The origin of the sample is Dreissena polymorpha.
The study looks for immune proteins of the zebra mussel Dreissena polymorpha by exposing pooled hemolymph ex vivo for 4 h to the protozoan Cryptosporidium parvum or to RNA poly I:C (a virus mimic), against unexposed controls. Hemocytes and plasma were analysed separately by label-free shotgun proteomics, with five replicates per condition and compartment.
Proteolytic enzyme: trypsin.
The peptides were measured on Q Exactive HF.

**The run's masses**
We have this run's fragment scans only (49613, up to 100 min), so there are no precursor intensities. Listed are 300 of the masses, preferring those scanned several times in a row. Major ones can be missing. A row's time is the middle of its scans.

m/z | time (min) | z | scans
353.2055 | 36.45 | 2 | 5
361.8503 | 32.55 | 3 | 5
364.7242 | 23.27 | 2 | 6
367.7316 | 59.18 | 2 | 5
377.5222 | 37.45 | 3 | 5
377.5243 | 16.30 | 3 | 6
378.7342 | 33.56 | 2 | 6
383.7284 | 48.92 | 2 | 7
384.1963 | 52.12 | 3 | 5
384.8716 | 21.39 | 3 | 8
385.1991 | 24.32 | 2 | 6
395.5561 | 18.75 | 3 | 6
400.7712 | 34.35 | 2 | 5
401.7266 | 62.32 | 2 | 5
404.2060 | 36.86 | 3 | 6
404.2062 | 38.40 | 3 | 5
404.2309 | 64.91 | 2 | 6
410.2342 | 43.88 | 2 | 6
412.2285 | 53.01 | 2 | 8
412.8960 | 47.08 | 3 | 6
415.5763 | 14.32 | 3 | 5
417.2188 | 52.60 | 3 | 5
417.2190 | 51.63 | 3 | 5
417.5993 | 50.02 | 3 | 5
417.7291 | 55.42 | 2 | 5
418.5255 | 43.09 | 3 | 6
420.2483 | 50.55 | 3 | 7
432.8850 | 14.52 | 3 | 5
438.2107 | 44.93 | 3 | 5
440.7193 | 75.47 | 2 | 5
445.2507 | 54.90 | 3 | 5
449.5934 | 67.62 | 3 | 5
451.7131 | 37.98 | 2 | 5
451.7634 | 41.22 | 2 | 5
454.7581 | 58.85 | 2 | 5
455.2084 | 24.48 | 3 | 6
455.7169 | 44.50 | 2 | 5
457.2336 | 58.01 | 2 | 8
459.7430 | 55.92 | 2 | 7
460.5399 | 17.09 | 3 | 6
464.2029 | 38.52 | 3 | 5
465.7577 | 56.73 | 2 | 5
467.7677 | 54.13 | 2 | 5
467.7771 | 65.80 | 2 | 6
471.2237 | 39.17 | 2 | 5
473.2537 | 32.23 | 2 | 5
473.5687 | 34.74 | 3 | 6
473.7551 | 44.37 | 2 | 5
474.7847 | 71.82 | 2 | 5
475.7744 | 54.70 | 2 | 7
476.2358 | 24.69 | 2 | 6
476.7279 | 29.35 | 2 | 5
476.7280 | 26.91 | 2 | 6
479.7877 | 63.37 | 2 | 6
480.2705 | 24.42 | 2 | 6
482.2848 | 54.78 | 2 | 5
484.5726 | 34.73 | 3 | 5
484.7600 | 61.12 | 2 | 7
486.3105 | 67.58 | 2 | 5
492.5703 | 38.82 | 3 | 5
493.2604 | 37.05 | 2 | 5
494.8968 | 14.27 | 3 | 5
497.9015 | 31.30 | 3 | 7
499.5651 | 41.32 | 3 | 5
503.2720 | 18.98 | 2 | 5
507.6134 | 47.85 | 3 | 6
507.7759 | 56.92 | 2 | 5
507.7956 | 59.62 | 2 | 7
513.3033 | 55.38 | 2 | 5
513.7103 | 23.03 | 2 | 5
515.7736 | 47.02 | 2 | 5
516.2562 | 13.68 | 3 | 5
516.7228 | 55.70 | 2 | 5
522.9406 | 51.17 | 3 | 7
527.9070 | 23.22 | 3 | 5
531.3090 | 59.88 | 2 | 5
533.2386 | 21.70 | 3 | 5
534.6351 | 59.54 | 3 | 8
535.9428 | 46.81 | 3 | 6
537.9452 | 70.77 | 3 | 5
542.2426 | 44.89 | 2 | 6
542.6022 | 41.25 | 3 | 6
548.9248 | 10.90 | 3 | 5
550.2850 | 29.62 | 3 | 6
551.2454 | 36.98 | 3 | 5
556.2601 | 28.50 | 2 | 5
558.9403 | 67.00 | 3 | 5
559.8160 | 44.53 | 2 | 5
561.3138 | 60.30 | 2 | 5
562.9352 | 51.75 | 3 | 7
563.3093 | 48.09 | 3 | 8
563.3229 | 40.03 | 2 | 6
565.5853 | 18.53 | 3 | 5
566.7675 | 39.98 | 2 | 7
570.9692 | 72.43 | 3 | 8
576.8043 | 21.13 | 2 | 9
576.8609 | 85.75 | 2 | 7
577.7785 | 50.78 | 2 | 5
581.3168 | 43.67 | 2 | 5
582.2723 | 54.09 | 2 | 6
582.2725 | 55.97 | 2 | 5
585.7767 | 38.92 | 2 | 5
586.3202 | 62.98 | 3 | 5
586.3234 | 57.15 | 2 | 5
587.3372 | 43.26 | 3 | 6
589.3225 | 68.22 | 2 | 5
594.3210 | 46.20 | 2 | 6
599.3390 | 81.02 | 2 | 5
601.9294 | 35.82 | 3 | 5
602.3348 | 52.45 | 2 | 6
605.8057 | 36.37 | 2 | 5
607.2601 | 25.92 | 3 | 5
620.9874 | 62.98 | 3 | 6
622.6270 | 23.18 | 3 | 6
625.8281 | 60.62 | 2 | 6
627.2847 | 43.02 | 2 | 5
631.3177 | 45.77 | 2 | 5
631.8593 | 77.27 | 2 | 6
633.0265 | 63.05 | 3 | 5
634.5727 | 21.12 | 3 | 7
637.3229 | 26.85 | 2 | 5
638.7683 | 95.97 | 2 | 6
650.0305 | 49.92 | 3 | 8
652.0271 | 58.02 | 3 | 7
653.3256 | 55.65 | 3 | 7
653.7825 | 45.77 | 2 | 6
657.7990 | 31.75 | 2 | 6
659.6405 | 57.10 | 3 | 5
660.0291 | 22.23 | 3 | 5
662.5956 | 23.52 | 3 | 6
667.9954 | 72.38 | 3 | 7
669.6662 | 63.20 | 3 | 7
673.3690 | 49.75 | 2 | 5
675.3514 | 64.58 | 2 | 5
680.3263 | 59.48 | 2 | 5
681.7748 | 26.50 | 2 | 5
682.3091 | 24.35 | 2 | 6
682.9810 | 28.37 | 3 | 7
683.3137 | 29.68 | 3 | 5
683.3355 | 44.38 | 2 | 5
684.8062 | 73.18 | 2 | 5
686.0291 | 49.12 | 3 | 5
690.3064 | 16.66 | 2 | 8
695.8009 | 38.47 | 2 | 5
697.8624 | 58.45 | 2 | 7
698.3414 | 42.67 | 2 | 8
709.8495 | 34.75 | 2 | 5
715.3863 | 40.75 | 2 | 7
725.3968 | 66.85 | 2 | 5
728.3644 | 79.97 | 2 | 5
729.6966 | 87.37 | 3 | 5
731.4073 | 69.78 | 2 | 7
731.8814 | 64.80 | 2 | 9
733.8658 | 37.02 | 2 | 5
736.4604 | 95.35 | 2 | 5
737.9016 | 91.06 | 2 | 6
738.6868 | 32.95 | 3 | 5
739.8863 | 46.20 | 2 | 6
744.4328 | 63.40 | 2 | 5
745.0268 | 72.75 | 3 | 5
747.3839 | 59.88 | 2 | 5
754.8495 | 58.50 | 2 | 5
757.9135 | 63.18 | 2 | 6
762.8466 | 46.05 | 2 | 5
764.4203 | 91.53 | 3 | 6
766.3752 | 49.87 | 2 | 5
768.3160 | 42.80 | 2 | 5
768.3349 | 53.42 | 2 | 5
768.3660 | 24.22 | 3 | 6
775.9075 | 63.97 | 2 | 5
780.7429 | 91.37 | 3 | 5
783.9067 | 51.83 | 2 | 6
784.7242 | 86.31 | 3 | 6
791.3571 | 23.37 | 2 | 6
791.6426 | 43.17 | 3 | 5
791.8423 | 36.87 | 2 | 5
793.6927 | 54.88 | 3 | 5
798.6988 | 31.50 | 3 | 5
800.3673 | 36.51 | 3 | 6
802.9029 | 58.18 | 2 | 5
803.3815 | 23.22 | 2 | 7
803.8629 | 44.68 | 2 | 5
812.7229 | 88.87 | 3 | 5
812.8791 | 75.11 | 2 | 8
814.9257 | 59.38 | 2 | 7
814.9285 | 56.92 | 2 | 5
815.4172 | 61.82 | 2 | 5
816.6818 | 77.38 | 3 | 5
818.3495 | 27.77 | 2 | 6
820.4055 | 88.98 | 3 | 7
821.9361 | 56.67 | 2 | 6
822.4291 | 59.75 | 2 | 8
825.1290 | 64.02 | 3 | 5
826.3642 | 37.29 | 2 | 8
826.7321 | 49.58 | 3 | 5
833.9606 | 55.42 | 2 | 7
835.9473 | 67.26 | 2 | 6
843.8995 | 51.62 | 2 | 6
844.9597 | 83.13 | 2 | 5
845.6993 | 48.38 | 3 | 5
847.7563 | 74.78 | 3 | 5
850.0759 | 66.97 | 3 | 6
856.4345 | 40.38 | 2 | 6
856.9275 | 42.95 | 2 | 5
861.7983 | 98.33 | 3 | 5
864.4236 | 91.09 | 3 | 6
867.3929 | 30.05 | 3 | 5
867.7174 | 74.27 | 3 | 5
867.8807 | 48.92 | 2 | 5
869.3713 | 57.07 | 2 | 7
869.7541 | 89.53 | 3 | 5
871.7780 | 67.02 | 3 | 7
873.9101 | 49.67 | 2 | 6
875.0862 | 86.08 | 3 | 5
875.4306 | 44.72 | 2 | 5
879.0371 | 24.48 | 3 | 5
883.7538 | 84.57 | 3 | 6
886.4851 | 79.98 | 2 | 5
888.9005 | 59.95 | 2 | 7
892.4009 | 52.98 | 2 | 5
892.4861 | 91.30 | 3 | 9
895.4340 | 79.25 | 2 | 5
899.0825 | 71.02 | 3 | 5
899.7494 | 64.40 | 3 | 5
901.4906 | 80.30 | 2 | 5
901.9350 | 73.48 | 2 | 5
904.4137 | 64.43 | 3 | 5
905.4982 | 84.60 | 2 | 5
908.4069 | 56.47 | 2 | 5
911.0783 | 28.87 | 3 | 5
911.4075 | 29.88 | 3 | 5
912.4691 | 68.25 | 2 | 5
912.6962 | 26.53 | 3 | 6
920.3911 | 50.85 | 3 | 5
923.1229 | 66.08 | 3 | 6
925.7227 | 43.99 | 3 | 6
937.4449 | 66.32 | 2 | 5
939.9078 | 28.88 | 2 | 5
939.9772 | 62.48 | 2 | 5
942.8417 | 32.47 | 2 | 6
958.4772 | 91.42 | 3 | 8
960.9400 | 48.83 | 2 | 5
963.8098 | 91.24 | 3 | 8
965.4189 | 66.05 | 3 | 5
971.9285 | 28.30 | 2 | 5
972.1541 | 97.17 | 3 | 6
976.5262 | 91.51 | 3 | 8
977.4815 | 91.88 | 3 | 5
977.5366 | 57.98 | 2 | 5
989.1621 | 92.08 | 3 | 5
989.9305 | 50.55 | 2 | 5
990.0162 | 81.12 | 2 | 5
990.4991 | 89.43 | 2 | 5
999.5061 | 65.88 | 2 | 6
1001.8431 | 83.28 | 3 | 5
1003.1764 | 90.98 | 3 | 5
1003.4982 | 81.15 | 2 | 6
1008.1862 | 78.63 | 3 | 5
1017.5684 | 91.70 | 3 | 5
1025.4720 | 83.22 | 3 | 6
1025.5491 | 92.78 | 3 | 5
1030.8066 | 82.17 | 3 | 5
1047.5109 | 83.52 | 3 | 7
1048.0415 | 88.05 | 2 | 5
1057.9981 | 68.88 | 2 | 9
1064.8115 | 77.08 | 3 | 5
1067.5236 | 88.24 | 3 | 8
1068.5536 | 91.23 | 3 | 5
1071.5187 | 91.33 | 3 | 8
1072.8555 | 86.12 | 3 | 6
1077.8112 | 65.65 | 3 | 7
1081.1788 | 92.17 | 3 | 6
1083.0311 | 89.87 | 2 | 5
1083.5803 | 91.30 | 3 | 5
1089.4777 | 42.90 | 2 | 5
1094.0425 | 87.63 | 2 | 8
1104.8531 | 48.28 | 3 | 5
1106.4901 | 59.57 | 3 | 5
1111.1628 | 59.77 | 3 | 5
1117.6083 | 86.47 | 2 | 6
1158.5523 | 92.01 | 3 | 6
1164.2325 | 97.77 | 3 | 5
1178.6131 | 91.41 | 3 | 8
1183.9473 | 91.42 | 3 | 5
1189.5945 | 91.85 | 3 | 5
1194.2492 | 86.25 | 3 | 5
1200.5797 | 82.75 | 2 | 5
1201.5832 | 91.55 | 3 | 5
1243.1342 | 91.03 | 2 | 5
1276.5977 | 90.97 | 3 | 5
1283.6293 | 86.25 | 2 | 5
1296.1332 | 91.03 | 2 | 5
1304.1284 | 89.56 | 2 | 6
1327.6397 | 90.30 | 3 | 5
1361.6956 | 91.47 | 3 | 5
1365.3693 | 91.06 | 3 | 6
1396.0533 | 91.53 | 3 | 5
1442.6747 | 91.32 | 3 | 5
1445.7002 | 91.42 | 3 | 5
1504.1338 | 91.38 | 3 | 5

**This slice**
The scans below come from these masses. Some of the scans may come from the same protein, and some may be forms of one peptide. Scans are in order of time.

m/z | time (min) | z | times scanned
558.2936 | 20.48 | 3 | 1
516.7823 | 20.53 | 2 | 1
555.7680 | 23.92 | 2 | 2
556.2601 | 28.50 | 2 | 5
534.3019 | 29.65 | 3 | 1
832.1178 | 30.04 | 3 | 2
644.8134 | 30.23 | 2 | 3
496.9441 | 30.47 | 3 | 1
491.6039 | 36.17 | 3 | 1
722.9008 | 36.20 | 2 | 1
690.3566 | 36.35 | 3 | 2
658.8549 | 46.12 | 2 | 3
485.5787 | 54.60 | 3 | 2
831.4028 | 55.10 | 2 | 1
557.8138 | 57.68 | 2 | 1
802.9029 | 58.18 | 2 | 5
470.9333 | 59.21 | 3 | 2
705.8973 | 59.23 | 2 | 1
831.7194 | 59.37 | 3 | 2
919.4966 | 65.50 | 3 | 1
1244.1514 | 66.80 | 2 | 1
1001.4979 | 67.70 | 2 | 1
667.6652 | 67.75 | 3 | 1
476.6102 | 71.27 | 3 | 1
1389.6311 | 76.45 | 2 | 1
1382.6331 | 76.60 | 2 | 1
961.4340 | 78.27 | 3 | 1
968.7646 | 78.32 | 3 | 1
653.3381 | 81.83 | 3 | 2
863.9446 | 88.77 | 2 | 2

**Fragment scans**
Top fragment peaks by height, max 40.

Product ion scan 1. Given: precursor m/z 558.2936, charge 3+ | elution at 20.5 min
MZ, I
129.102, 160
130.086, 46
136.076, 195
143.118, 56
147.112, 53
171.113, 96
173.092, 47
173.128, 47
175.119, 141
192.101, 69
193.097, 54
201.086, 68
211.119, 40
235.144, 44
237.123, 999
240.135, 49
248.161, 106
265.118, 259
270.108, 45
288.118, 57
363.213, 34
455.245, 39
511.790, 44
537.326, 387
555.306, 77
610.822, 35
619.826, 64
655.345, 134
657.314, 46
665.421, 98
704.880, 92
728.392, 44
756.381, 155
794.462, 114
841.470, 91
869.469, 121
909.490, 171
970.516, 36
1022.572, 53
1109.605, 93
Peak assignments:
175.119: y1 +R
537.326: y4 +PHK
665.421: y5 +K
794.462: y6 +E
909.490: y7 +D
455.245: y7(2+)
1022.572: y8 +L
511.790: y8(2+)
1109.605: y9 +S
555.306: y9(2+)
619.826: y10(2+) +E
655.345: y11(2+) +A
704.880: y12(2+) +V
265.118: b2 +TY
610.822: y10-H2O(2+)
237.123: a2
143.118: int(VA-CO)
171.113: int(VA)
173.092: int(AE-CO)
201.086: int(AE)
270.108: int(AES-H2O)
288.118: int(AES)
363.213: int(KPH)
136.076: Y immonium
Best match: TYVAESLDEKPHKR, probability 0.99
Source protein: Arrestin C-terminal-like domain-containing protein (DPMN_134151, A0A9D4FWQ1)
Likely also present: ARPC[Carbamidomethyl]ATVITK, charge 2, m/z 558.81; its peaks: y1 147.112, y2 248.161, b6 657.314, b7 756.381, b8 869.469, b9 970.516

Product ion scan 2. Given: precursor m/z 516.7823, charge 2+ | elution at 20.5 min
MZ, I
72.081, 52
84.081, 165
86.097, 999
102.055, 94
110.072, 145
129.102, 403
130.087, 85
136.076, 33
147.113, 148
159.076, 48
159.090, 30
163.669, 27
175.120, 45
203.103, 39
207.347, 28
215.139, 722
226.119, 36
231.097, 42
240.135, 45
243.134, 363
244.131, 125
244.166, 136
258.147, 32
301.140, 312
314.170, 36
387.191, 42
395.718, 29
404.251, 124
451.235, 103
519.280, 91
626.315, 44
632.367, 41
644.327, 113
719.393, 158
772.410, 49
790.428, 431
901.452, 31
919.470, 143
Peak assignments:
147.113: y1 +K
404.251: y3 +KE
519.280: y4 +D
632.367: y5 +L
719.393: y6 +S
790.428: y7 +A
395.718: y7(2+)
919.470: y8 +E
243.134: b2 +LE
314.170: b3 +A
129.102: y1-H2O
130.087: y1-NH3
258.147: y2-H2O
772.410: y7-H2O
901.452: y8-H2O
451.235: y8-H2O(2+)
215.139: a2
159.076: int(AS)
244.131: int(DK)
84.081: K-NH3 immonium
86.097: L/I immonium
102.055: E immonium
Best match: LEASLDKEK, probability 0.99
Source protein: Arrestin C-terminal-like domain-containing protein (DPMN_134151, A0A9D4FWQ1)

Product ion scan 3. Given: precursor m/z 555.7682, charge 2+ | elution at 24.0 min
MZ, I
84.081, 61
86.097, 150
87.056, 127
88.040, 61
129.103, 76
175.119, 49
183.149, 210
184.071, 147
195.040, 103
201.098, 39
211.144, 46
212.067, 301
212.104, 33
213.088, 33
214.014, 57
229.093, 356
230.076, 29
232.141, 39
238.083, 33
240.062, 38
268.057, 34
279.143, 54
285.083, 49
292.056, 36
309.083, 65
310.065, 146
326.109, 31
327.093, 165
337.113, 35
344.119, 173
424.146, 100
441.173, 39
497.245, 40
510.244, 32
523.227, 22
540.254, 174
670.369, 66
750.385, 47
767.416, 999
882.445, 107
Peak assignments:
175.119: y1 +R
232.141: y2 +G
279.143: y5(2+) +PNN
670.369: y6 +I
767.416: y7 +P
882.445: y8 +D
229.093: b2 +NN
344.119: b3 +D
441.173: b4 +P
540.254: y5-NH3
750.385: y7-NH3
212.067: b2-NH3
326.109: b3-H2O
327.093: b3-NH3
424.146: b4-NH3
87.056: a1
201.098: a2
183.149: int(PI-CO)
211.144: int(PI)
212.104: int(PN)
213.088: int(DP)
230.076: int(ND)
86.097: L/I immonium
88.040: D immonium
Best match: NNDPIPNNGR, probability 0.99
Source protein: Peroxidasin (DPMN_039541, A0A9D4CW58)

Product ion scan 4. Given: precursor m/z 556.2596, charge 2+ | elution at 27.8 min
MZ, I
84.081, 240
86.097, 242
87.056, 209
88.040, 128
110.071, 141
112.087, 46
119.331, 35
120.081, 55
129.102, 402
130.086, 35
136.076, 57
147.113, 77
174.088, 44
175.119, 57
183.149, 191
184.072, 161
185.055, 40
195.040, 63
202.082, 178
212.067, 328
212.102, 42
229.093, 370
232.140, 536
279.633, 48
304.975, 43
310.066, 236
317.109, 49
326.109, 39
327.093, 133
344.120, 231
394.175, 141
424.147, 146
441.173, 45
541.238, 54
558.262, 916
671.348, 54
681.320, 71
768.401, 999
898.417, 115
Against scan 3, this peptide measures about 0.98 Da heavier. Shared peaks include that scan's b2, b3, b4, y1 and y2. Shifted by that mass, divided by the ion's charge: scan 3's y5(2+) to 279.633, y6 to 671.348, y7 to 768.401.
Peak assignments:
175.119: y1 +R
232.140: y2 +G
558.262: y5 +PNN[Deamidated]
279.633: y5(2+)
671.348: y6 +I
768.401: y7 +P
229.093: b2 +NN
344.120: b3 +D
441.173: b4 +P
541.238: y5-NH3
212.067: b2-NH3
326.109: b3-H2O
327.093: b3-NH3
424.147: b4-NH3
87.056: a1
212.102: int(PN)
86.097: L/I immonium
88.040: D immonium
112.087: R-NH3 immonium
Best match: NNDPIPNN[Deamidated]GR, probability 0.99
Source protein: Peroxidasin (DPMN_039541, A0A9D4CW58)

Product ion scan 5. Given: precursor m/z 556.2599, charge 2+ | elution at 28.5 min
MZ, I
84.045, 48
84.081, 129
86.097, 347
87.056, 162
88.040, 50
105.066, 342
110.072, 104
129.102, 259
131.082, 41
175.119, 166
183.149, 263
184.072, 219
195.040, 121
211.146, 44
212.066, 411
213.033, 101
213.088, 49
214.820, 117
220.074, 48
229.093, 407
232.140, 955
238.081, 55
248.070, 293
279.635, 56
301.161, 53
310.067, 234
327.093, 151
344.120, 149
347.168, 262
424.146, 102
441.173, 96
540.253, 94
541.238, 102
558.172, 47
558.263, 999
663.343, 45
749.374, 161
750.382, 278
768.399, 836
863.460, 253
Same precursor as scan 4. Recurring here: scan 4's b2, b3, b4, y1, y2, y5, y5(2+) and y7.
Peak assignments:
175.119: y1 +R
232.140: y2 +G
347.168: y3 +N[Deamidated]
558.263: y5 +PN
279.635: y5(2+)
768.399: y7 +PI
229.093: b2 +NN
344.120: b3 +D
441.173: b4 +P
541.238: y5-NH3
212.066: b2-NH3
327.093: b3-NH3
424.146: b4-NH3
87.056: a1
183.149: int(PI-CO)
211.146: int(PI)
213.088: int(DP)
86.097: L/I immonium
88.040: D immonium
Best match: NNDPIPNN[Deamidated]GR, probability 0.99
Source protein: Peroxidasin (DPMN_039541, A0A9D4CW58)

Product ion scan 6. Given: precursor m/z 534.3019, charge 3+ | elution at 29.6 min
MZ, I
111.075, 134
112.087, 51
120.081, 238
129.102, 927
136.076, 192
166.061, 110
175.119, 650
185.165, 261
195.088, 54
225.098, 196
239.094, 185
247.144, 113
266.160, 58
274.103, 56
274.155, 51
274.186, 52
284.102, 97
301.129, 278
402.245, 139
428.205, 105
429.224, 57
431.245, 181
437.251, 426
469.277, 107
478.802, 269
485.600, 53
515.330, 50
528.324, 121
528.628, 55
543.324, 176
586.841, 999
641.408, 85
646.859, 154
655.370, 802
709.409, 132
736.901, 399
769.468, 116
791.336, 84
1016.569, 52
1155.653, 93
Peak assignments:
175.119: y1 +R
478.802: y8(2+)
543.324: y9(2+) +E
586.841: y10(2+) +S
655.370: y11(2+) +H
437.251: y11(3+)
736.901: y12(2+) +Y
429.224: b3 +KYH
528.324: y4-NH3
641.408: y5-NH3
769.468: y6-NH3
1155.653: y10-NH3
646.859: y11-NH3(2+)
274.155: b2-H2O
528.628: precursor-NH3(3+)
225.098: int(HS)
274.103: int(SEG)
301.129: int(YH)
112.087: R-NH3 immonium
136.076: Y immonium
Best match: KYHSEGIQLTIRR, probability 0.99
Source protein: Peroxidasin (DPMN_039541, A0A9D4CW58)

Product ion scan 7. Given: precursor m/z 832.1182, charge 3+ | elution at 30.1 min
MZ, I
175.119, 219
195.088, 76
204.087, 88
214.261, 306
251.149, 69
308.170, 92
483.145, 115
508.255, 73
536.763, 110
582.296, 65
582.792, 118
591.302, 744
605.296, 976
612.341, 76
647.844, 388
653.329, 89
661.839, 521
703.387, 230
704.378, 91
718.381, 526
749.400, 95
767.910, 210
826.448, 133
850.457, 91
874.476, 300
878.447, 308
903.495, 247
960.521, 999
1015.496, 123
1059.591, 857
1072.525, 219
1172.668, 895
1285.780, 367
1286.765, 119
Peak assignments:
175.119: y1 +R
703.387: y6
903.495: y8 +SL
960.521: y9 +G
1059.591: y10 +V
1172.668: y11 +L
1285.780: y12 +L
612.341: b5
749.400: b6 +H
878.447: b7 +E
1015.496: b8 +H
508.255: b8(2+)
1072.525: b9 +G
536.763: b9(2+)
605.296: b10(2+) +H
661.839: b11(2+) +L
718.381: b12(2+) +L
767.910: b13(2+) +V
653.329: b11-NH3(2+)
826.448: precursor-NH3(3+)
195.088: int(HG)
251.149: int(HL)
308.170: int(GHL)
Best match: LRDLNHEHGHLLVGSLSQQGKR, probability 0.99
Source protein: Peroxidasin (DPMN_039541, A0A9D4CW58)

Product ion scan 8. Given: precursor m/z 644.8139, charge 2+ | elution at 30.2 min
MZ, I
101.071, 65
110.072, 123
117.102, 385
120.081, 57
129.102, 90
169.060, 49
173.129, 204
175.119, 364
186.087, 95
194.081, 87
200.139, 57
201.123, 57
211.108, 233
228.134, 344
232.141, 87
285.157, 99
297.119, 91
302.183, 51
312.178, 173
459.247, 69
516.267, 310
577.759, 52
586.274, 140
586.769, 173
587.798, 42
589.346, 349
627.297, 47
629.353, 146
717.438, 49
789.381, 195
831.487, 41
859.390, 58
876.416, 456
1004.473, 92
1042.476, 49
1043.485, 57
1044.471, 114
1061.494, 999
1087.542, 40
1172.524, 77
Peak assignments:
175.119: y1 +R
312.178: y2 +H
459.247: y3 +F
516.267: y4 +G
629.353: y5 +L
789.381: y6 +C[Carbamidomethyl]
876.416: y7 +S
1004.473: y8 +Q
1061.494: y9 +G
228.134: b2 +VQ
285.157: b3 +G
859.390: y7-NH3
1043.485: y9-H2O
1044.471: y9-NH3
1172.524: y10-NH3
586.274: y10-H2O(2+)
586.769: y10-NH3(2+)
211.108: b2-NH3
200.139: a2
186.087: int(QG)
101.071: Q immonium
110.072: H immonium
120.081: F immonium
Best match: VQGQSC[Carbamidomethyl]LGFHR, probability 0.99
Source protein: Peroxidasin (DPMN_039541, A0A9D4CW58)

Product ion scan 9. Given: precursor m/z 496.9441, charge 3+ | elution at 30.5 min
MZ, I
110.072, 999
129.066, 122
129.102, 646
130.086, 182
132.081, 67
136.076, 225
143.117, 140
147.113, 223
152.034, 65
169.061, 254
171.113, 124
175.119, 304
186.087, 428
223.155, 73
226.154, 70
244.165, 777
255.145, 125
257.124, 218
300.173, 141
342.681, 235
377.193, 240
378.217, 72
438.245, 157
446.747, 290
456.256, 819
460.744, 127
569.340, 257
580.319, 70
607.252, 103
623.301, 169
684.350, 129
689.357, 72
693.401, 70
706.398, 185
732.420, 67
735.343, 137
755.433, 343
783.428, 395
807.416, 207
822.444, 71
Peak assignments:
175.119: y1 +R
456.256: y4 +PSP
569.340: y5 +L
706.398: y6 +H
684.350: b6
342.681: b6(2+)
783.428: b7 +V
460.744: b8(2+) +H
255.145: y2-NH3
438.245: y4-H2O
755.433: a7
110.072: H immonium
136.076: Y immonium
Best match: GRLYHGVHLPSPR, probability 0.90
Source protein: Peroxidasin (DPMN_039541, A0A9D4CW58)

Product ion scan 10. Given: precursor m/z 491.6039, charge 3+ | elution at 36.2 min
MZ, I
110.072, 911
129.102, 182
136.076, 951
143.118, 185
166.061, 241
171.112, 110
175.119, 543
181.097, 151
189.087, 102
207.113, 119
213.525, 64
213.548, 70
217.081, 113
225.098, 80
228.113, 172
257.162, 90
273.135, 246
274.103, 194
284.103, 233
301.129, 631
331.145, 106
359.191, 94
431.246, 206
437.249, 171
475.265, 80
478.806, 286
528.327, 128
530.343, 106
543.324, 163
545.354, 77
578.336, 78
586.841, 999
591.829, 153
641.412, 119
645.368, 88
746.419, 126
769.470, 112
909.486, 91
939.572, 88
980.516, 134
Compared with scan 6, this peptide measures about 128.09 Da lighter. Shared peaks include that scan's y1, y8(2+), y9(2+), y10(2+) and y11(3+). Moved by the same mass: scan 6's b3 to 301.129 (b2 here).
Peak assignments:
175.119: y1 +R
545.354: y4 +TIR
478.806: y8(2+)
543.324: y9(2+) +E
586.841: y10(2+) +S
437.249: y11(3+) +H
301.129: b2 +YH
528.327: y4-NH3
641.412: y5-NH3
769.470: y6-NH3
939.572: y8-NH3
273.135: a2
143.118: int(GI-CO)
171.112: int(GI)
189.087: int(SE-CO)
217.081: int(SE)
225.098: int(HS)
274.103: int(SEG)
110.072: H immonium
136.076: Y immonium
Best match: YHSEGIQLTIRR, probability 0.90
Source protein: Peroxidasin (DPMN_039541, A0A9D4CW58)
Likely also present: YC[Carbamidomethyl]GIAYTDQVRK, charge 3, m/z 491.91; its peaks: y4 530.343, y5 645.368, y6 746.419, y7 909.486, y8 980.516

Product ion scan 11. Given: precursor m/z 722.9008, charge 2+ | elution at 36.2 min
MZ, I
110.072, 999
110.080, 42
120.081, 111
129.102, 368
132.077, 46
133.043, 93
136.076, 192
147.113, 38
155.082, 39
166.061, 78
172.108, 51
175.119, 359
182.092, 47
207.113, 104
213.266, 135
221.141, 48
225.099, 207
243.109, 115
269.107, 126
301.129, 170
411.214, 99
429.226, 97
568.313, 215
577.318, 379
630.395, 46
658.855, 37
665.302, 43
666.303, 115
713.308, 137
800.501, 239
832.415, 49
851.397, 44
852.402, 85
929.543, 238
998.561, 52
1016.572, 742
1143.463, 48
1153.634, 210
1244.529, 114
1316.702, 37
Compared with scan 6, this peptide measures about 156.10 Da lighter. Recurring here: that scan's b3 and y1. Shifted by that mass, divided by the ion's charge: that scan's y11(2+) to 577.318 (y10(2+) here), y12(2+) to 658.855 (y11(2+) here).
Peak assignments:
175.119: y1 +R
630.395: y5
800.501: y7 +GI
929.543: y8 +E
1016.572: y9 +S
1153.634: y10 +H
577.318: y10(2+)
1316.702: y11 +Y
658.855: y11(2+)
429.226: b3 +KYH
998.561: y9-H2O
568.313: y10-H2O(2+)
411.214: b3-H2O
225.099: int(HS)
301.129: int(YH)
110.072: H immonium
136.076: Y immonium
Best match: KYHSEGIQLTIR, probability 0.99
Source protein: Peroxidasin (DPMN_039541, A0A9D4CW58)

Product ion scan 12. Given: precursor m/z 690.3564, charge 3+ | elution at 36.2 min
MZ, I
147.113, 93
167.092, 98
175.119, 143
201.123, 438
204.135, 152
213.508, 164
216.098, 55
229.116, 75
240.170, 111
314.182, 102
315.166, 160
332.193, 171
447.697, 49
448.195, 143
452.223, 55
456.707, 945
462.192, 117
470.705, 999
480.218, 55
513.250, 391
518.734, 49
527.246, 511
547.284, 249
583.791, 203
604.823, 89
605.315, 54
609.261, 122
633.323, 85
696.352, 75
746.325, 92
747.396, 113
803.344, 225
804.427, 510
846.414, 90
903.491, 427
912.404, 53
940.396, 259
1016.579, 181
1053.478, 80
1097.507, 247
Peak assignments:
147.113: y1 +K
204.135: y2 +G
332.193: y3 +Q
547.284: y5 +SQ
747.396: y7 +SL
804.427: y8 +G
903.491: y9 +V
1016.579: y10 +L
229.116: b2 +DL
480.218: b4 +NH
609.261: b5 +E
746.325: b6 +H
803.344: b7 +G
940.396: b8 +H
470.705: b8(2+)
1053.478: b9 +L
527.246: b9(2+)
583.791: b10(2+) +L
633.323: b11(2+) +V
314.182: y3-H2O
462.192: b8-NH3(2+)
518.734: b9-NH3(2+)
696.352: b13-H2O(2+)
201.123: a2
315.166: a3
452.223: a4
912.404: a8
216.098: int(SQ)
Best match: DLNHEHGHLLVGSLSQQGK, probability 0.99
Source protein: Peroxidasin (DPMN_039541, A0A9D4CW58)

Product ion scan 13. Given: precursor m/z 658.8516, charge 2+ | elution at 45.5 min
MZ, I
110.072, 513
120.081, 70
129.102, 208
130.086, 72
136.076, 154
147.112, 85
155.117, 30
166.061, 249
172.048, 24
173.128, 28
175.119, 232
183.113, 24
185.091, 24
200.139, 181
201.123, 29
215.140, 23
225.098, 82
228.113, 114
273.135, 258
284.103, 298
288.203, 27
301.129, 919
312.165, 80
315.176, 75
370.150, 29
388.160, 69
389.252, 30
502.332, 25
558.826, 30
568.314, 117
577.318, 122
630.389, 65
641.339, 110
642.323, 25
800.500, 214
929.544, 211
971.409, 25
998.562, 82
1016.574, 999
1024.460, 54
Compared with scan 11, the neutral mass is about 128.10 Da lighter. Shared peaks include that scan's y1, y5, y7, y8, y9 and y10(2+). Shifted by that mass: that scan's b3 to 301.129 (b2 here).
Peak assignments:
175.119: y1 +R
288.203: y2 +I
389.252: y3 +T
502.332: y4 +L
630.389: y5 +Q
800.500: y7 +GI
929.544: y8 +E
1016.574: y9 +S
577.318: y10(2+) +H
301.129: b2 +YH
388.160: b3 +S
998.562: y9-H2O
568.314: y10-H2O(2+)
370.150: b3-H2O
273.135: a2
215.140: int(LT)
225.098: int(HS)
110.072: H immonium
136.076: Y immonium
Best match: YHSEGIQLTIR, probability 0.99
Source protein: Peroxidasin (DPMN_039541, A0A9D4CW58)

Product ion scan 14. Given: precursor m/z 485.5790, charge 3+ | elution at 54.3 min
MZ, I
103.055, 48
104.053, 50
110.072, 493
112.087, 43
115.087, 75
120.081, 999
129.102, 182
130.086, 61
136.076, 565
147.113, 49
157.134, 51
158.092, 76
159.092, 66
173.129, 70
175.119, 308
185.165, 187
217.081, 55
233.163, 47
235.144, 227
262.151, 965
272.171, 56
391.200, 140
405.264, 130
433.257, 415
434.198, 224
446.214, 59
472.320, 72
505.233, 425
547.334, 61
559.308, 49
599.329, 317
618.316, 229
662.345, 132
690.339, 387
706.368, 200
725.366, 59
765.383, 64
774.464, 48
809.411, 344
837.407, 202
Peak assignments:
175.119: y1 +R
262.151: y2 +S
434.198: y4 +GD
505.233: y5 +A
618.316: y6 +L
765.383: y7 +F
433.257: b3 +RYI
690.339: b5 +PC[Carbamidomethyl]
837.407: b6 +F
158.092: y1-NH3
405.264: a3
662.345: a5
809.411: a6
112.087: R-NH3 immonium
120.081: F immonium
136.076: Y immonium
Best match: RYIPC[Carbamidomethyl]FLAGDSR, probability 0.99
Source protein: Peroxidasin (DPMN_039541, A0A9D4CW58)

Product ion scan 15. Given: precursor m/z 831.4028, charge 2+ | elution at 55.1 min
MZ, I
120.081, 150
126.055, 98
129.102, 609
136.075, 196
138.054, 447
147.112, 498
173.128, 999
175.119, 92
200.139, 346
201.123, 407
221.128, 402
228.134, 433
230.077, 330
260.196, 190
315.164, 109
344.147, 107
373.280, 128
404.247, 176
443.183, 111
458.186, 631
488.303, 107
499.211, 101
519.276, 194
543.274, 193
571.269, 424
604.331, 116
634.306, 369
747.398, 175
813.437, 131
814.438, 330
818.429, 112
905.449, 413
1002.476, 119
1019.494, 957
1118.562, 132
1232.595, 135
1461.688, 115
Peak assignments:
147.112: y1 +K
404.247: y4 +ASV
519.276: y5 +D
634.306: y6 +D
747.398: y7 +L
818.429: y8 +A
905.449: y9 +S
1019.494: y10 +N
1118.562: y11 +V
1232.595: y12 +N
1461.688: y14 +ND
201.123: b2 +SI
315.164: b3 +N
129.102: y1-H2O
1002.476: y10-NH3
173.128: a2
200.139: int(IN-CO)
228.134: int(IN)
230.077: int(ND)
Best match: SINDNVNSALDDASVK, probability 0.75

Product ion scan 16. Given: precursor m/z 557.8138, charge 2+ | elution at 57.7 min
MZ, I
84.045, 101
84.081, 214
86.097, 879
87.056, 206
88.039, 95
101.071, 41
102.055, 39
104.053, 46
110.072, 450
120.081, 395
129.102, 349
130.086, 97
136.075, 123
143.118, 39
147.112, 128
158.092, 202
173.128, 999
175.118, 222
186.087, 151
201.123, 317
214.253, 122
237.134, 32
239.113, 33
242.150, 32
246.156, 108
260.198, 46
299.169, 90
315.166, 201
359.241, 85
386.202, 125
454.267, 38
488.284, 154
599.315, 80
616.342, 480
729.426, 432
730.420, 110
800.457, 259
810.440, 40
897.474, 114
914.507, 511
Peak assignments:
175.118: y1 +R
246.156: y2 +A
359.241: y3 +I
488.284: y4 +E
616.342: y5 +Q
729.426: y6 +L
800.457: y7 +A
914.507: y8 +N
201.123: b2 +SL
315.166: b3 +N
386.202: b4 +A
158.092: y1-NH3
599.315: y5-NH3
897.474: y8-NH3
173.128: a2
186.087: int(NA)
242.150: int(LQ)
299.169: int(LNA)
84.045: E-H2O immonium
86.097: L/I immonium
87.056: N immonium
101.071: Q immonium
102.055: E immonium
Best match: SLNALQEIAR, probability 0.99
Source protein: Fibrinogen C-terminal domain-containing protein (DPMN_184635, A0A9D4DJI0)

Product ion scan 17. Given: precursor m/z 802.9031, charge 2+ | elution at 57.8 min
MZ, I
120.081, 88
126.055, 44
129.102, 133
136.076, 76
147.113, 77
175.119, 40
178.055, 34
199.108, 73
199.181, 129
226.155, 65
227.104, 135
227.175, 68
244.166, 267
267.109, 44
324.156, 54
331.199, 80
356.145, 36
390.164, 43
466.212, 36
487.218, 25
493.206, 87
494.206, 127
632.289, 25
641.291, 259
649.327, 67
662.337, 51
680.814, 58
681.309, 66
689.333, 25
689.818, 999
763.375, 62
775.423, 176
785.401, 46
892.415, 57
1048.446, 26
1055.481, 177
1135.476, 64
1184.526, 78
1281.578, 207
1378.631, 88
Peak assignments:
147.113: y1 +K
244.166: y2 +P
331.199: y3 +S
649.327: y6 +GFN
763.375: y7 +N
892.415: y8 +E
1055.481: y9 +Y
1184.526: y10 +E
1281.578: y11 +P
641.291: y11(2+)
1378.631: y12 +P
689.818: y12(2+)
227.175: b2 +LL
129.102: y1-H2O
226.155: y2-H2O
632.289: y11-H2O(2+)
680.814: y12-H2O(2+)
681.309: y12-NH3(2+)
199.181: a2
199.108: int(PE-CO)
227.104: int(PE)
324.156: int(PPE)
390.164: int(PEY)
487.218: int(PPEY)
120.081: F immonium
136.076: Y immonium
Best match: LLPPEYENGFNSPK, probability 0.99
Source protein: Peroxidasin (DPMN_039541, A0A9D4CW58)

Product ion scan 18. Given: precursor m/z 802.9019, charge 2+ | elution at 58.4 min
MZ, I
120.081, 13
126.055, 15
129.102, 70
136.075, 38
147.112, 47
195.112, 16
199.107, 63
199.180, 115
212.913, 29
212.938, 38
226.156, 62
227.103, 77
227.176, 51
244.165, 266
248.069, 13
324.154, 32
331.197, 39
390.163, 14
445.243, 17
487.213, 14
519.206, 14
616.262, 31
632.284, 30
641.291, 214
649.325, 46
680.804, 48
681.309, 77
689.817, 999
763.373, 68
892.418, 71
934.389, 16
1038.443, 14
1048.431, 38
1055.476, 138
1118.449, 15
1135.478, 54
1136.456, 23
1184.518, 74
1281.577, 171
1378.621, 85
The same precursor as scan 17. Recurring here: scan 17's y7, y8, y9, y10, y11, y11(2+), y12 and y12(2+).
Peak assignments:
147.112: y1 +K
244.165: y2 +P
331.197: y3 +S
445.243: y4 +N
649.325: y6 +GF
763.373: y7 +N
892.418: y8 +E
1055.476: y9 +Y
1184.518: y10 +E
1281.577: y11 +P
641.291: y11(2+)
1378.621: y12 +P
689.817: y12(2+)
227.176: b2 +LL
129.102: y1-H2O
226.156: y2-H2O
1038.443: y9-NH3
632.284: y11-H2O(2+)
680.804: y12-H2O(2+)
681.309: y12-NH3(2+)
199.180: a2
195.112: int(PP)
199.107: int(PE-CO)
227.103: int(PE)
324.154: int(PPE)
390.163: int(PEY)
519.206: int(PEYE)
616.262: int(PPEYE)
120.081: F immonium
136.075: Y immonium
Best match: LLPPEYENGFNSPK, probability 0.99
Source protein: Peroxidasin (DPMN_039541, A0A9D4CW58)

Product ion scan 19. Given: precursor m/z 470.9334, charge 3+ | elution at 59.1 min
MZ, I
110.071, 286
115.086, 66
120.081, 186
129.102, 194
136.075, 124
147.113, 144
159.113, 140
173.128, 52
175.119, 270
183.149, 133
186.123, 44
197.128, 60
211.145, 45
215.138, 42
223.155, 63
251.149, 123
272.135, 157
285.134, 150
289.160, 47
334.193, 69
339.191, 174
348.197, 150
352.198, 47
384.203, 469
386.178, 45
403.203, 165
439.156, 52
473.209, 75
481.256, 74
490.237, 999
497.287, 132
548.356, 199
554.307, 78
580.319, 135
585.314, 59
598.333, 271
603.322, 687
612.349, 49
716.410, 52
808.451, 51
Peak assignments:
175.119: y1 +R
289.160: y2 +N
403.203: y3 +N
490.237: y4 +S
603.322: y5 +L
716.410: y6 +L
384.203: b3 +VFH
497.287: b4 +L
598.333: b5 +T
348.197: b6(2+) +P
272.135: y2-NH3
386.178: y3-NH3
473.209: y4-NH3
585.314: y5-H2O
580.319: b5-H2O
339.191: b6-H2O(2+)
183.149: int(PL-CO)
197.128: int(LT-H2O)
211.145: int(PL)
215.138: int(LT)
223.155: int(HL-CO)
251.149: int(HL)
285.134: int(FH)
352.198: int(HLT)
110.071: H immonium
120.081: F immonium
Best match: VFHLTPLLSNNR, probability 0.99
Source protein: Arrestin C-terminal-like domain-containing protein (DPMN_134151, A0A9D4FWQ1)

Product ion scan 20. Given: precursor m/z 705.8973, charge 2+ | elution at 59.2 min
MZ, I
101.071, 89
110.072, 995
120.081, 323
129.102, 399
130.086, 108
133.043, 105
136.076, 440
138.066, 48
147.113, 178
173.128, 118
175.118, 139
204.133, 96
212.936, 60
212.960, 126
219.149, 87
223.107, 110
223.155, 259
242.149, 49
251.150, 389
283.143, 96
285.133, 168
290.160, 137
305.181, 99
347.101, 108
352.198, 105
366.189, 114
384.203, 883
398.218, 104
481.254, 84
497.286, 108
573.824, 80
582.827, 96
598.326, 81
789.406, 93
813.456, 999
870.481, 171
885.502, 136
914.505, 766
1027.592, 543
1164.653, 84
Same neutral mass as scan 19, in a different charge state and at about the same time. The peaks in common include that scan's b3, b4 and y1.
Peak assignments:
175.118: y1 +R
813.456: y7
914.505: y8 +T
1027.592: y9 +L
1164.653: y10 +H
582.827: y10(2+)
384.203: b3 +VFH
497.286: b4 +L
573.824: y10-H2O(2+)
366.189: b3-H2O
219.149: a2
223.155: int(HL-CO)
251.150: int(HL)
285.133: int(FH)
352.198: int(HLT)
398.218: int(FHL)
110.072: H immonium
120.081: F immonium
Best match: VFHLTPLLSNNR, probability 0.90
Source protein: Arrestin C-terminal-like domain-containing protein (DPMN_134151, A0A9D4FWQ1)

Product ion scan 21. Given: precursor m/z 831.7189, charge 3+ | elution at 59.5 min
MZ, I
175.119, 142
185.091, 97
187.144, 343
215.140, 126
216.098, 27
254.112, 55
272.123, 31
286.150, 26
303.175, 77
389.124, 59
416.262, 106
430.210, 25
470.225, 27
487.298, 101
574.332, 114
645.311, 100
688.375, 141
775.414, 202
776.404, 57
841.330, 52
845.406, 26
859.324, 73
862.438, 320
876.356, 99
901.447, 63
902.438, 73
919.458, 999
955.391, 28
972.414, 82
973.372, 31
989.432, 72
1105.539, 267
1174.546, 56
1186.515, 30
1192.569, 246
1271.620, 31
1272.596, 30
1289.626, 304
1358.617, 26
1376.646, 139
Peak assignments:
175.119: y1 +R
303.175: y2 +Q
416.262: y3 +L
487.298: y4 +A
574.332: y5 +S
688.375: y6 +N
775.414: y7 +S
862.438: y8 +S
919.458: y9 +G
1105.539: y10 +W
1192.569: y11 +S
1289.626: y12 +P
645.311: y12(2+)
1376.646: y13 +S
215.140: b2 +TL
876.356: b8
989.432: b9 +L
286.150: y2-NH3
845.406: y8-NH3
901.447: y9-H2O
902.438: y9-NH3
1174.546: y11-H2O
1271.620: y12-H2O
1272.596: y12-NH3
470.225: b5-H2O
859.324: b8-NH3
972.414: b9-NH3
1186.515: b11-H2O
187.144: a2
185.091: int(SP)
216.098: int(QS)
254.112: int(SPS-H2O)
272.123: int(SPS)
389.124: int(C[Carbamidomethyl]NN)
Best match: TLDGTC[Carbamidomethyl]NNLQSPSWGSSNSALQR, probability 0.99
Source protein: Peroxidasin (DPMN_039541, A0A9D4CW58)

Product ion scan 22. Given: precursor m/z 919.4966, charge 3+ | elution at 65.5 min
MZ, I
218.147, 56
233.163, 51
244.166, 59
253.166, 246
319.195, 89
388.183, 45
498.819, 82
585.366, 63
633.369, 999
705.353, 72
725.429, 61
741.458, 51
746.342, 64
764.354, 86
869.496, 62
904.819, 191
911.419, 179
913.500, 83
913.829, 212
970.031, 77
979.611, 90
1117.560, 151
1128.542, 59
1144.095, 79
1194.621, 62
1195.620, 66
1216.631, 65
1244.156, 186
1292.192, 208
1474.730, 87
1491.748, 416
Peak assignments:
705.353: y6
1117.560: y10
1216.631: y11 +V
1491.748: y13 +QF
1144.095: y21(2+)
1194.621: y22(2+) +T
1244.156: y23(2+) +V
741.458: b7
498.819: b9(2+) +VR
633.369: b12(2+) +PGD
970.031: b18(2+)
388.183: y3-NH3
1474.730: y13-NH3
253.166: b2-NH3
979.611: b9-NH3
913.500: precursor-H2O(3+)
913.829: precursor-NH3(3+)
Best match: LRVTTAVVRPGDQFVNNAIQTATER, probability 0.90
Source protein: Peroxidasin (DPMN_039541, A0A9D4CW58)

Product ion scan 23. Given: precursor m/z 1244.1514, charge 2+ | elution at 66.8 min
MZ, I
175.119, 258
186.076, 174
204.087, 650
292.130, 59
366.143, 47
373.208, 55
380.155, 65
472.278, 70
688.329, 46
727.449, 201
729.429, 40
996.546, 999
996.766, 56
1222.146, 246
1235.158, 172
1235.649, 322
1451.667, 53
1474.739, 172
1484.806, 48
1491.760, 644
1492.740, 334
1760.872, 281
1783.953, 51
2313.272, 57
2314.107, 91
Peak assignments:
175.119: y1 +R
1491.760: y13
1760.872: y16 +PGD
373.208: b4
472.278: b5 +V
727.449: b7 +VR
996.546: b10 +PGD
1484.806: b14
688.329: y6-NH3
1474.739: y13-NH3
1235.158: precursor-H2O(2+)
1235.649: precursor-NH3(2+)
Best match: VTTAVVRPGDQFVNNAIQTATER, probability 0.90
Source protein: Peroxidasin (DPMN_039541, A0A9D4CW58)

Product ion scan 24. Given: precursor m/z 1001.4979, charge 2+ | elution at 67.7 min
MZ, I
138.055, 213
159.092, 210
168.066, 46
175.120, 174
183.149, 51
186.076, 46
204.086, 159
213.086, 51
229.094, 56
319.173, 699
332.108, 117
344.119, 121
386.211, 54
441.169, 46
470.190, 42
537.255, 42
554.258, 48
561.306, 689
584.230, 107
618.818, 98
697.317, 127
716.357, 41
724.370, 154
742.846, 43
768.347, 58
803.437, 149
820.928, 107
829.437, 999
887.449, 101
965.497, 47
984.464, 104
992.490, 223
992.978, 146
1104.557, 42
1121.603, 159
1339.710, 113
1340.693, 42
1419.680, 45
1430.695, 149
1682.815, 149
Peak assignments:
175.120: y1 +R
319.173: y3 +SG
1121.603: y10
561.306: y10(2+)
618.818: y11(2+) +N[Deamidated]
724.370: y13(2+) +PN
829.437: y15(2+) +PI
229.094: b2 +NN
344.119: b3 +D
441.169: b4 +P
554.258: b5 +I
1682.815: b15
1430.695: y13-NH3
820.928: y15-NH3(2+)
992.490: precursor-NH3(2+)
213.086: int(DP)
Best match: NNDPIPNN[Deamidated]GRFTILDSGR at M+1, probability 0.70
Source protein: Peroxidasin (DPMN_039541, A0A9D4CW58), if the peptide is right

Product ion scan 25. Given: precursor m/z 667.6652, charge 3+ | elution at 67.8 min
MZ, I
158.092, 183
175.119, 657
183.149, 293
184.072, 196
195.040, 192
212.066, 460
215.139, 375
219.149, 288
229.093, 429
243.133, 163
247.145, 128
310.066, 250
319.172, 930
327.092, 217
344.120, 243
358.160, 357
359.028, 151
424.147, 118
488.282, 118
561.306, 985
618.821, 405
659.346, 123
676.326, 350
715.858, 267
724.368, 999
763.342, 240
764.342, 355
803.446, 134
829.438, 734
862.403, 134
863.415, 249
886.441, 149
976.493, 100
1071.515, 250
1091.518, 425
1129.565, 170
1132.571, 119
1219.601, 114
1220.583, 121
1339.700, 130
Compared with scan 5, the neutral mass is about 889.47 Da heavier. Recurring here: that scan's b2, b3 and y1. Shifted by that mass, divided by the ion's charge: scan 5's y5(2+) to 724.368 (y13(2+) here).
Peak assignments:
175.119: y1 +R
319.172: y3 +SG
561.306: y10(2+)
618.821: y11(2+) +N[Deamidated]
724.368: y13(2+) +PN
829.438: y15(2+) +PI
229.093: b2 +NN
344.120: b3 +D
158.092: y1-NH3
1219.601: y11-NH3
715.858: y13-NH3(2+)
212.066: b2-NH3
327.092: b3-NH3
424.147: b4-NH3
215.139: int(TI)
Best match: NNDPIPNN[Deamidated]GRFTILDSGR, probability 0.90
Source protein: Peroxidasin (DPMN_039541, A0A9D4CW58)

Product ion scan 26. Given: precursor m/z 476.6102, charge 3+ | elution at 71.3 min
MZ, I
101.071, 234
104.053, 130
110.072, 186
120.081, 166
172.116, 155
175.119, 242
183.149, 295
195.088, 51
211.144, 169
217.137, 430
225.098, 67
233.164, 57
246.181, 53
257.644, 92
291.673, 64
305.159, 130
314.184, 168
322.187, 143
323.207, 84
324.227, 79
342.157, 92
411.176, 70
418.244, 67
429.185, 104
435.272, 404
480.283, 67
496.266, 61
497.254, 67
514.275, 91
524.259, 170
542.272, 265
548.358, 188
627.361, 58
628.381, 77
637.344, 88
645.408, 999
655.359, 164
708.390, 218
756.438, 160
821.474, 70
Peak assignments:
175.119: y1 +R
322.187: y2 +F
435.272: y3 +L
548.358: y4 +I
645.408: y5 +P
323.207: y5(2+)
342.157: b3 +FGH
429.185: b4 +S
542.272: b5 +L
655.359: b6 +I
627.361: b11(2+)
305.159: y2-NH3
418.244: y3-NH3
628.381: y5-NH3
756.438: y6-NH3
411.176: b4-H2O
524.259: b5-H2O
637.344: b6-H2O
514.275: a5
183.149: int(PI-CO)
195.088: int(GH)
211.144: int(PI)
225.098: int(HS)
324.227: int(PIL)
101.071: Q immonium
110.072: H immonium
120.081: F immonium
Best match: FGHSLIQPILFR, probability 0.99
Source protein: Peroxidasin (DPMN_039541, A0A9D4CW58)

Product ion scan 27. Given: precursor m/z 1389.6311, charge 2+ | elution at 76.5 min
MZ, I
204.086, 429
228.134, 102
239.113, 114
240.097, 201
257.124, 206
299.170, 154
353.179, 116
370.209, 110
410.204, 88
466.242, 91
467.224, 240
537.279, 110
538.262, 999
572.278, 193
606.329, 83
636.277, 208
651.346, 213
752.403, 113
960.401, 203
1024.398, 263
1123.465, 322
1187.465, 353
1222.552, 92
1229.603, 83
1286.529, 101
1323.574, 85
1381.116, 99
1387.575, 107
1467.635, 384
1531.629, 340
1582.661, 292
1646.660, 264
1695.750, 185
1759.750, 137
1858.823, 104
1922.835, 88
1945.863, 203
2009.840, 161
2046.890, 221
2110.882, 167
Peak assignments: no ion series assigned
Best match: no reliable match

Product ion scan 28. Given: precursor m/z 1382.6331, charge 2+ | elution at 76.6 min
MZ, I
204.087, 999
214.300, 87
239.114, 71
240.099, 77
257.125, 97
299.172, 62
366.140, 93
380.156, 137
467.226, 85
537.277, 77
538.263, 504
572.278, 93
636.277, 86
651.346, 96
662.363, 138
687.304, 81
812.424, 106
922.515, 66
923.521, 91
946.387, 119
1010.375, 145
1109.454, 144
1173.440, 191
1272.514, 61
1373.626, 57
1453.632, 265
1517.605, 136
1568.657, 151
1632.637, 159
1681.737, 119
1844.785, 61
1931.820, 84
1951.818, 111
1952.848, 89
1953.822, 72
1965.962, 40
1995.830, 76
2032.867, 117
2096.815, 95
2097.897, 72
Peak assignments:
636.277: y5
1010.375: y9
1173.440: y10 +Y
1272.514: y11 +V
1517.605: y14 +GST
1632.637: y15 +D
1995.830: y18 +SYI
257.125: b2 +QQ
572.278: y5-CH4SO
687.304: y6-CH4SO
1844.785: y17-CH4SO
946.387: y17-NH3(2+)
1931.820: y18-CH4SO
2032.867: y19-CH4SO
239.114: b2-H2O
240.099: b2-NH3
467.226: b4-NH3
537.277: b5-H2O
538.263: b5-NH3
651.346: b6-NH3
1373.626: precursor-H2O(2+)
299.172: int(LNA)
Best match: QQLNALTSYIDGSTVYGSDDNM[Oxidation]AER, probability 0.90
Source protein: Peroxidasin (DPMN_039541, A0A9D4CW58)

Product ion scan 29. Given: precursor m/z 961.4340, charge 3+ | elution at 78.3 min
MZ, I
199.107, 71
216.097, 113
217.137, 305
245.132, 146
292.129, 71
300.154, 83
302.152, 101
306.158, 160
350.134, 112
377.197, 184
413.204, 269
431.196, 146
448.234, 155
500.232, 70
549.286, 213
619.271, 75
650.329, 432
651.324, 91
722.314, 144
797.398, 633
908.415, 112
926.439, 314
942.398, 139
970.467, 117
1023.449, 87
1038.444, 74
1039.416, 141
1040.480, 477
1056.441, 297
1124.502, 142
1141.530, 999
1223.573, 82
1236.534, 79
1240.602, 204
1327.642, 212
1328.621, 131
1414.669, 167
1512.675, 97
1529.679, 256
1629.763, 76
Peak assignments:
306.158: y2 +MR
377.197: y3 +A
448.234: y4 +A
549.286: y5 +T
650.329: y6 +T
797.398: y7 +F
926.439: y8 +E
1040.480: y9 +N
1141.530: y10 +T
1240.602: y11 +V
1327.642: y12 +S
1414.669: y13 +S
1529.679: y14 +D
245.132: b2 +ML
302.152: b3 +G
431.196: b4 +E
722.314: b6 +YQ
942.398: b8 +GY
1056.441: b9 +N
908.415: y8-H2O
1023.449: y9-NH3
1124.502: y10-NH3
1223.573: y11-NH3
1512.675: y14-NH3
1038.444: b9-H2O
1039.416: b9-NH3
1236.534: b11-H2O
217.137: a2
199.107: int(PT)
216.097: int(TN)
292.129: int(YQ)
300.154: int(LGE)
350.134: int(GEY)
413.204: int(PTVD)
500.232: int(PTVDS)
Best match: MLGEYQGYNPTVDSSVTNEFTTAAMR, probability 0.99
Source protein: Peroxidasin (DPMN_039541, A0A9D4CW58)

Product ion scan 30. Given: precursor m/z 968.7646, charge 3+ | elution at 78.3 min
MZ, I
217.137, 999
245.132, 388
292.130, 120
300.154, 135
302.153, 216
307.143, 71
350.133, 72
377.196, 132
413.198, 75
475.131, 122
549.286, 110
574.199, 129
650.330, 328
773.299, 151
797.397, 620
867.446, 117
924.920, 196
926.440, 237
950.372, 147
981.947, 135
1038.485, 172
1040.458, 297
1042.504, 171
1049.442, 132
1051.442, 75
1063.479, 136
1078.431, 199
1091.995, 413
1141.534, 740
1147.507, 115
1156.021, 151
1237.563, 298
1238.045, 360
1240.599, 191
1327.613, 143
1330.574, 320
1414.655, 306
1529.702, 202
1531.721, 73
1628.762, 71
Peak assignments: no ion series assigned
Best match: no peptide assigned

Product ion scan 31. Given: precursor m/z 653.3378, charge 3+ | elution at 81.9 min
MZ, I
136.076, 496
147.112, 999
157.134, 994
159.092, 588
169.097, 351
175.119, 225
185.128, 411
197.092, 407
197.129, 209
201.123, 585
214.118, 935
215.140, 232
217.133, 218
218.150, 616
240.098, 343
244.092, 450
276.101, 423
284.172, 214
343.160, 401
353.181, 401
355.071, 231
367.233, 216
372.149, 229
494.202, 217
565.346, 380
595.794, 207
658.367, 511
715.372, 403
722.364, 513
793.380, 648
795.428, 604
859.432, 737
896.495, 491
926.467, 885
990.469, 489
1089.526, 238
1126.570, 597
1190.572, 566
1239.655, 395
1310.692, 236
Peak assignments:
175.119: y1 +R
722.364: y5
859.432: y6 +H
990.469: y7 +M
1089.526: y8 +V
1190.572: y9 +T
595.794: y9(2+)
214.118: b2 +VN
343.160: b3 +E
658.367: y5-CH4SO
795.428: y6-CH4SO
926.467: y7-CH4SO
197.092: b2-NH3
372.149: int(NEQ)
159.092: W immonium
Best match: VNEQLALTVMHTLWM[Oxidation]R, probability 0.99
Source protein: Peroxidasin (DPMN_039541, A0A9D4CW58)

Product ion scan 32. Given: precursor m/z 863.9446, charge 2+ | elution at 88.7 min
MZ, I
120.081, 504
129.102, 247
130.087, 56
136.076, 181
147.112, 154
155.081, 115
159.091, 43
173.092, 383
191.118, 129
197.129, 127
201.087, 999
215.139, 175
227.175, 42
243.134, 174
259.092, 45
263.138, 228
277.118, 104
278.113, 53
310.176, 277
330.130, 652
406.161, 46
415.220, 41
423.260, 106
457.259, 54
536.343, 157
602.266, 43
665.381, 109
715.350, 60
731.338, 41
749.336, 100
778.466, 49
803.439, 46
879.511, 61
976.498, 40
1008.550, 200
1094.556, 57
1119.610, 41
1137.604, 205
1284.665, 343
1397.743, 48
Peak assignments:
147.112: y1 +K
310.176: y2 +Y
423.260: y3 +I
536.343: y4 +L
665.381: y5 +E
778.466: y6 +L
879.511: y7 +T
1008.550: y8 +E
1137.604: y9 +E
1284.665: y10 +F
1397.743: y11 +I
201.087: b2 +AE
330.130: b3 +E
129.102: y1-H2O
130.087: y1-NH3
1119.610: y9-H2O
173.092: a2
197.129: int(TL-H2O)
215.139: int(TL)
227.175: int(LI)
243.134: int(EI)
259.092: int(EE)
277.118: int(FE)
406.161: int(FEE)
120.081: F immonium
136.076: Y immonium
Best match: AEEIFEETLELIYK, probability 0.99
Source protein: Peroxidasin (DPMN_039541, A0A9D4CW58)

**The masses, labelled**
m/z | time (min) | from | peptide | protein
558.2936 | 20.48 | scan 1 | TYVAESLDEKPHKR | Arrestin C-terminal-like domain-containing protein (A0A9D4FWQ1)
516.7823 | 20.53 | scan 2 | LEASLDKEK | Arrestin C-terminal-like domain-containing protein (A0A9D4FWQ1)
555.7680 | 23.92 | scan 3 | NNDPIPNNGR | Peroxidasin (A0A9D4CW58)
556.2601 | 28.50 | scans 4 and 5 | NNDPIPNN[Deamidated]GR | Peroxidasin (A0A9D4CW58)
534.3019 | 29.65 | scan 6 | KYHSEGIQLTIRR | Peroxidasin (A0A9D4CW58)
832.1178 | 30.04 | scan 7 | LRDLNHEHGHLLVGSLSQQGKR | Peroxidasin (A0A9D4CW58)
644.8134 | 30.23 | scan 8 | VQGQSC[Carbamidomethyl]LGFHR | Peroxidasin (A0A9D4CW58)
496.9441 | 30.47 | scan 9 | GRLYHGVHLPSPR | Peroxidasin (A0A9D4CW58)
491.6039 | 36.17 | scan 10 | YHSEGIQLTIRR | Peroxidasin (A0A9D4CW58)
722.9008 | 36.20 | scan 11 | KYHSEGIQLTIR | Peroxidasin (A0A9D4CW58)
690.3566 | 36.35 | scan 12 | DLNHEHGHLLVGSLSQQGK | Peroxidasin (A0A9D4CW58)
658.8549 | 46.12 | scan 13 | YHSEGIQLTIR | Peroxidasin (A0A9D4CW58)
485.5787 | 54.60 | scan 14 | RYIPC[Carbamidomethyl]FLAGDSR | Peroxidasin (A0A9D4CW58)
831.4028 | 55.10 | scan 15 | SINDNVNSALDDASVK (uncertain) | -
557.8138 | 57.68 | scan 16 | SLNALQEIAR | Fibrinogen C-terminal domain-containing protein (A0A9D4DJI0)
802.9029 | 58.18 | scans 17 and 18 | LLPPEYENGFNSPK | Peroxidasin (A0A9D4CW58)
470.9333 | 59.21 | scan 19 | VFHLTPLLSNNR | Arrestin C-terminal-like domain-containing protein (A0A9D4FWQ1)
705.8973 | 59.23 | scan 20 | VFHLTPLLSNNR | Arrestin C-terminal-like domain-containing protein (A0A9D4FWQ1)
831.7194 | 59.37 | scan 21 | TLDGTC[Carbamidomethyl]NNLQSPSWGSSNSALQR | Peroxidasin (A0A9D4CW58)
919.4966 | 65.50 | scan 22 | LRVTTAVVRPGDQFVNNAIQTATER | Peroxidasin (A0A9D4CW58)
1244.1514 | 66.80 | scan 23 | VTTAVVRPGDQFVNNAIQTATER | Peroxidasin (A0A9D4CW58)
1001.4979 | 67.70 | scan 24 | NNDPIPNN[Deamidated]GRFTILDSGR at M+1 (uncertain) | Peroxidasin (A0A9D4CW58), if the peptide is right
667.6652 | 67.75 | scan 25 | NNDPIPNN[Deamidated]GRFTILDSGR | Peroxidasin (A0A9D4CW58)
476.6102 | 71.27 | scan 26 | FGHSLIQPILFR | Peroxidasin (A0A9D4CW58)
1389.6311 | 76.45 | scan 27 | no label | -
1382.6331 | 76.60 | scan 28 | QQLNALTSYIDGSTVYGSDDNM[Oxidation]AER | Peroxidasin (A0A9D4CW58)
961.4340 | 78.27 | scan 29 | MLGEYQGYNPTVDSSVTNEFTTAAMR | Peroxidasin (A0A9D4CW58)
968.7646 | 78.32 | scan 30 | no label | -
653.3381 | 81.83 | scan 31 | VNEQLALTVMHTLWM[Oxidation]R | Peroxidasin (A0A9D4CW58)
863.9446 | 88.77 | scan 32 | AEEIFEETLELIYK | Peroxidasin (A0A9D4CW58)

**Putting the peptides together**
- Scans 1, 2, 19 and 20: 3 peptides of Arrestin C-terminal-like domain-containing protein (DPMN_134151, A0A9D4FWQ1). These scans cover residues 150-163, 201-209 and 276-287 of its 419 residues.
- Scans 3, 4, 5, 6, 7, 8, 9, 10, 11, 12, 13, 14, 17, 18, 21, 22, 23, 25, 26, 28, 29, 31 and 32: 20 peptides of Peroxidasin (DPMN_039541, A0A9D4CW58). These scans cover residues 13-30, 116-128, 154-178, 219-232, 287-323, 328-340, 413-423, 444-490, 512-539 and 592-629 of its 1017 residues. Scan 24 may belong here too.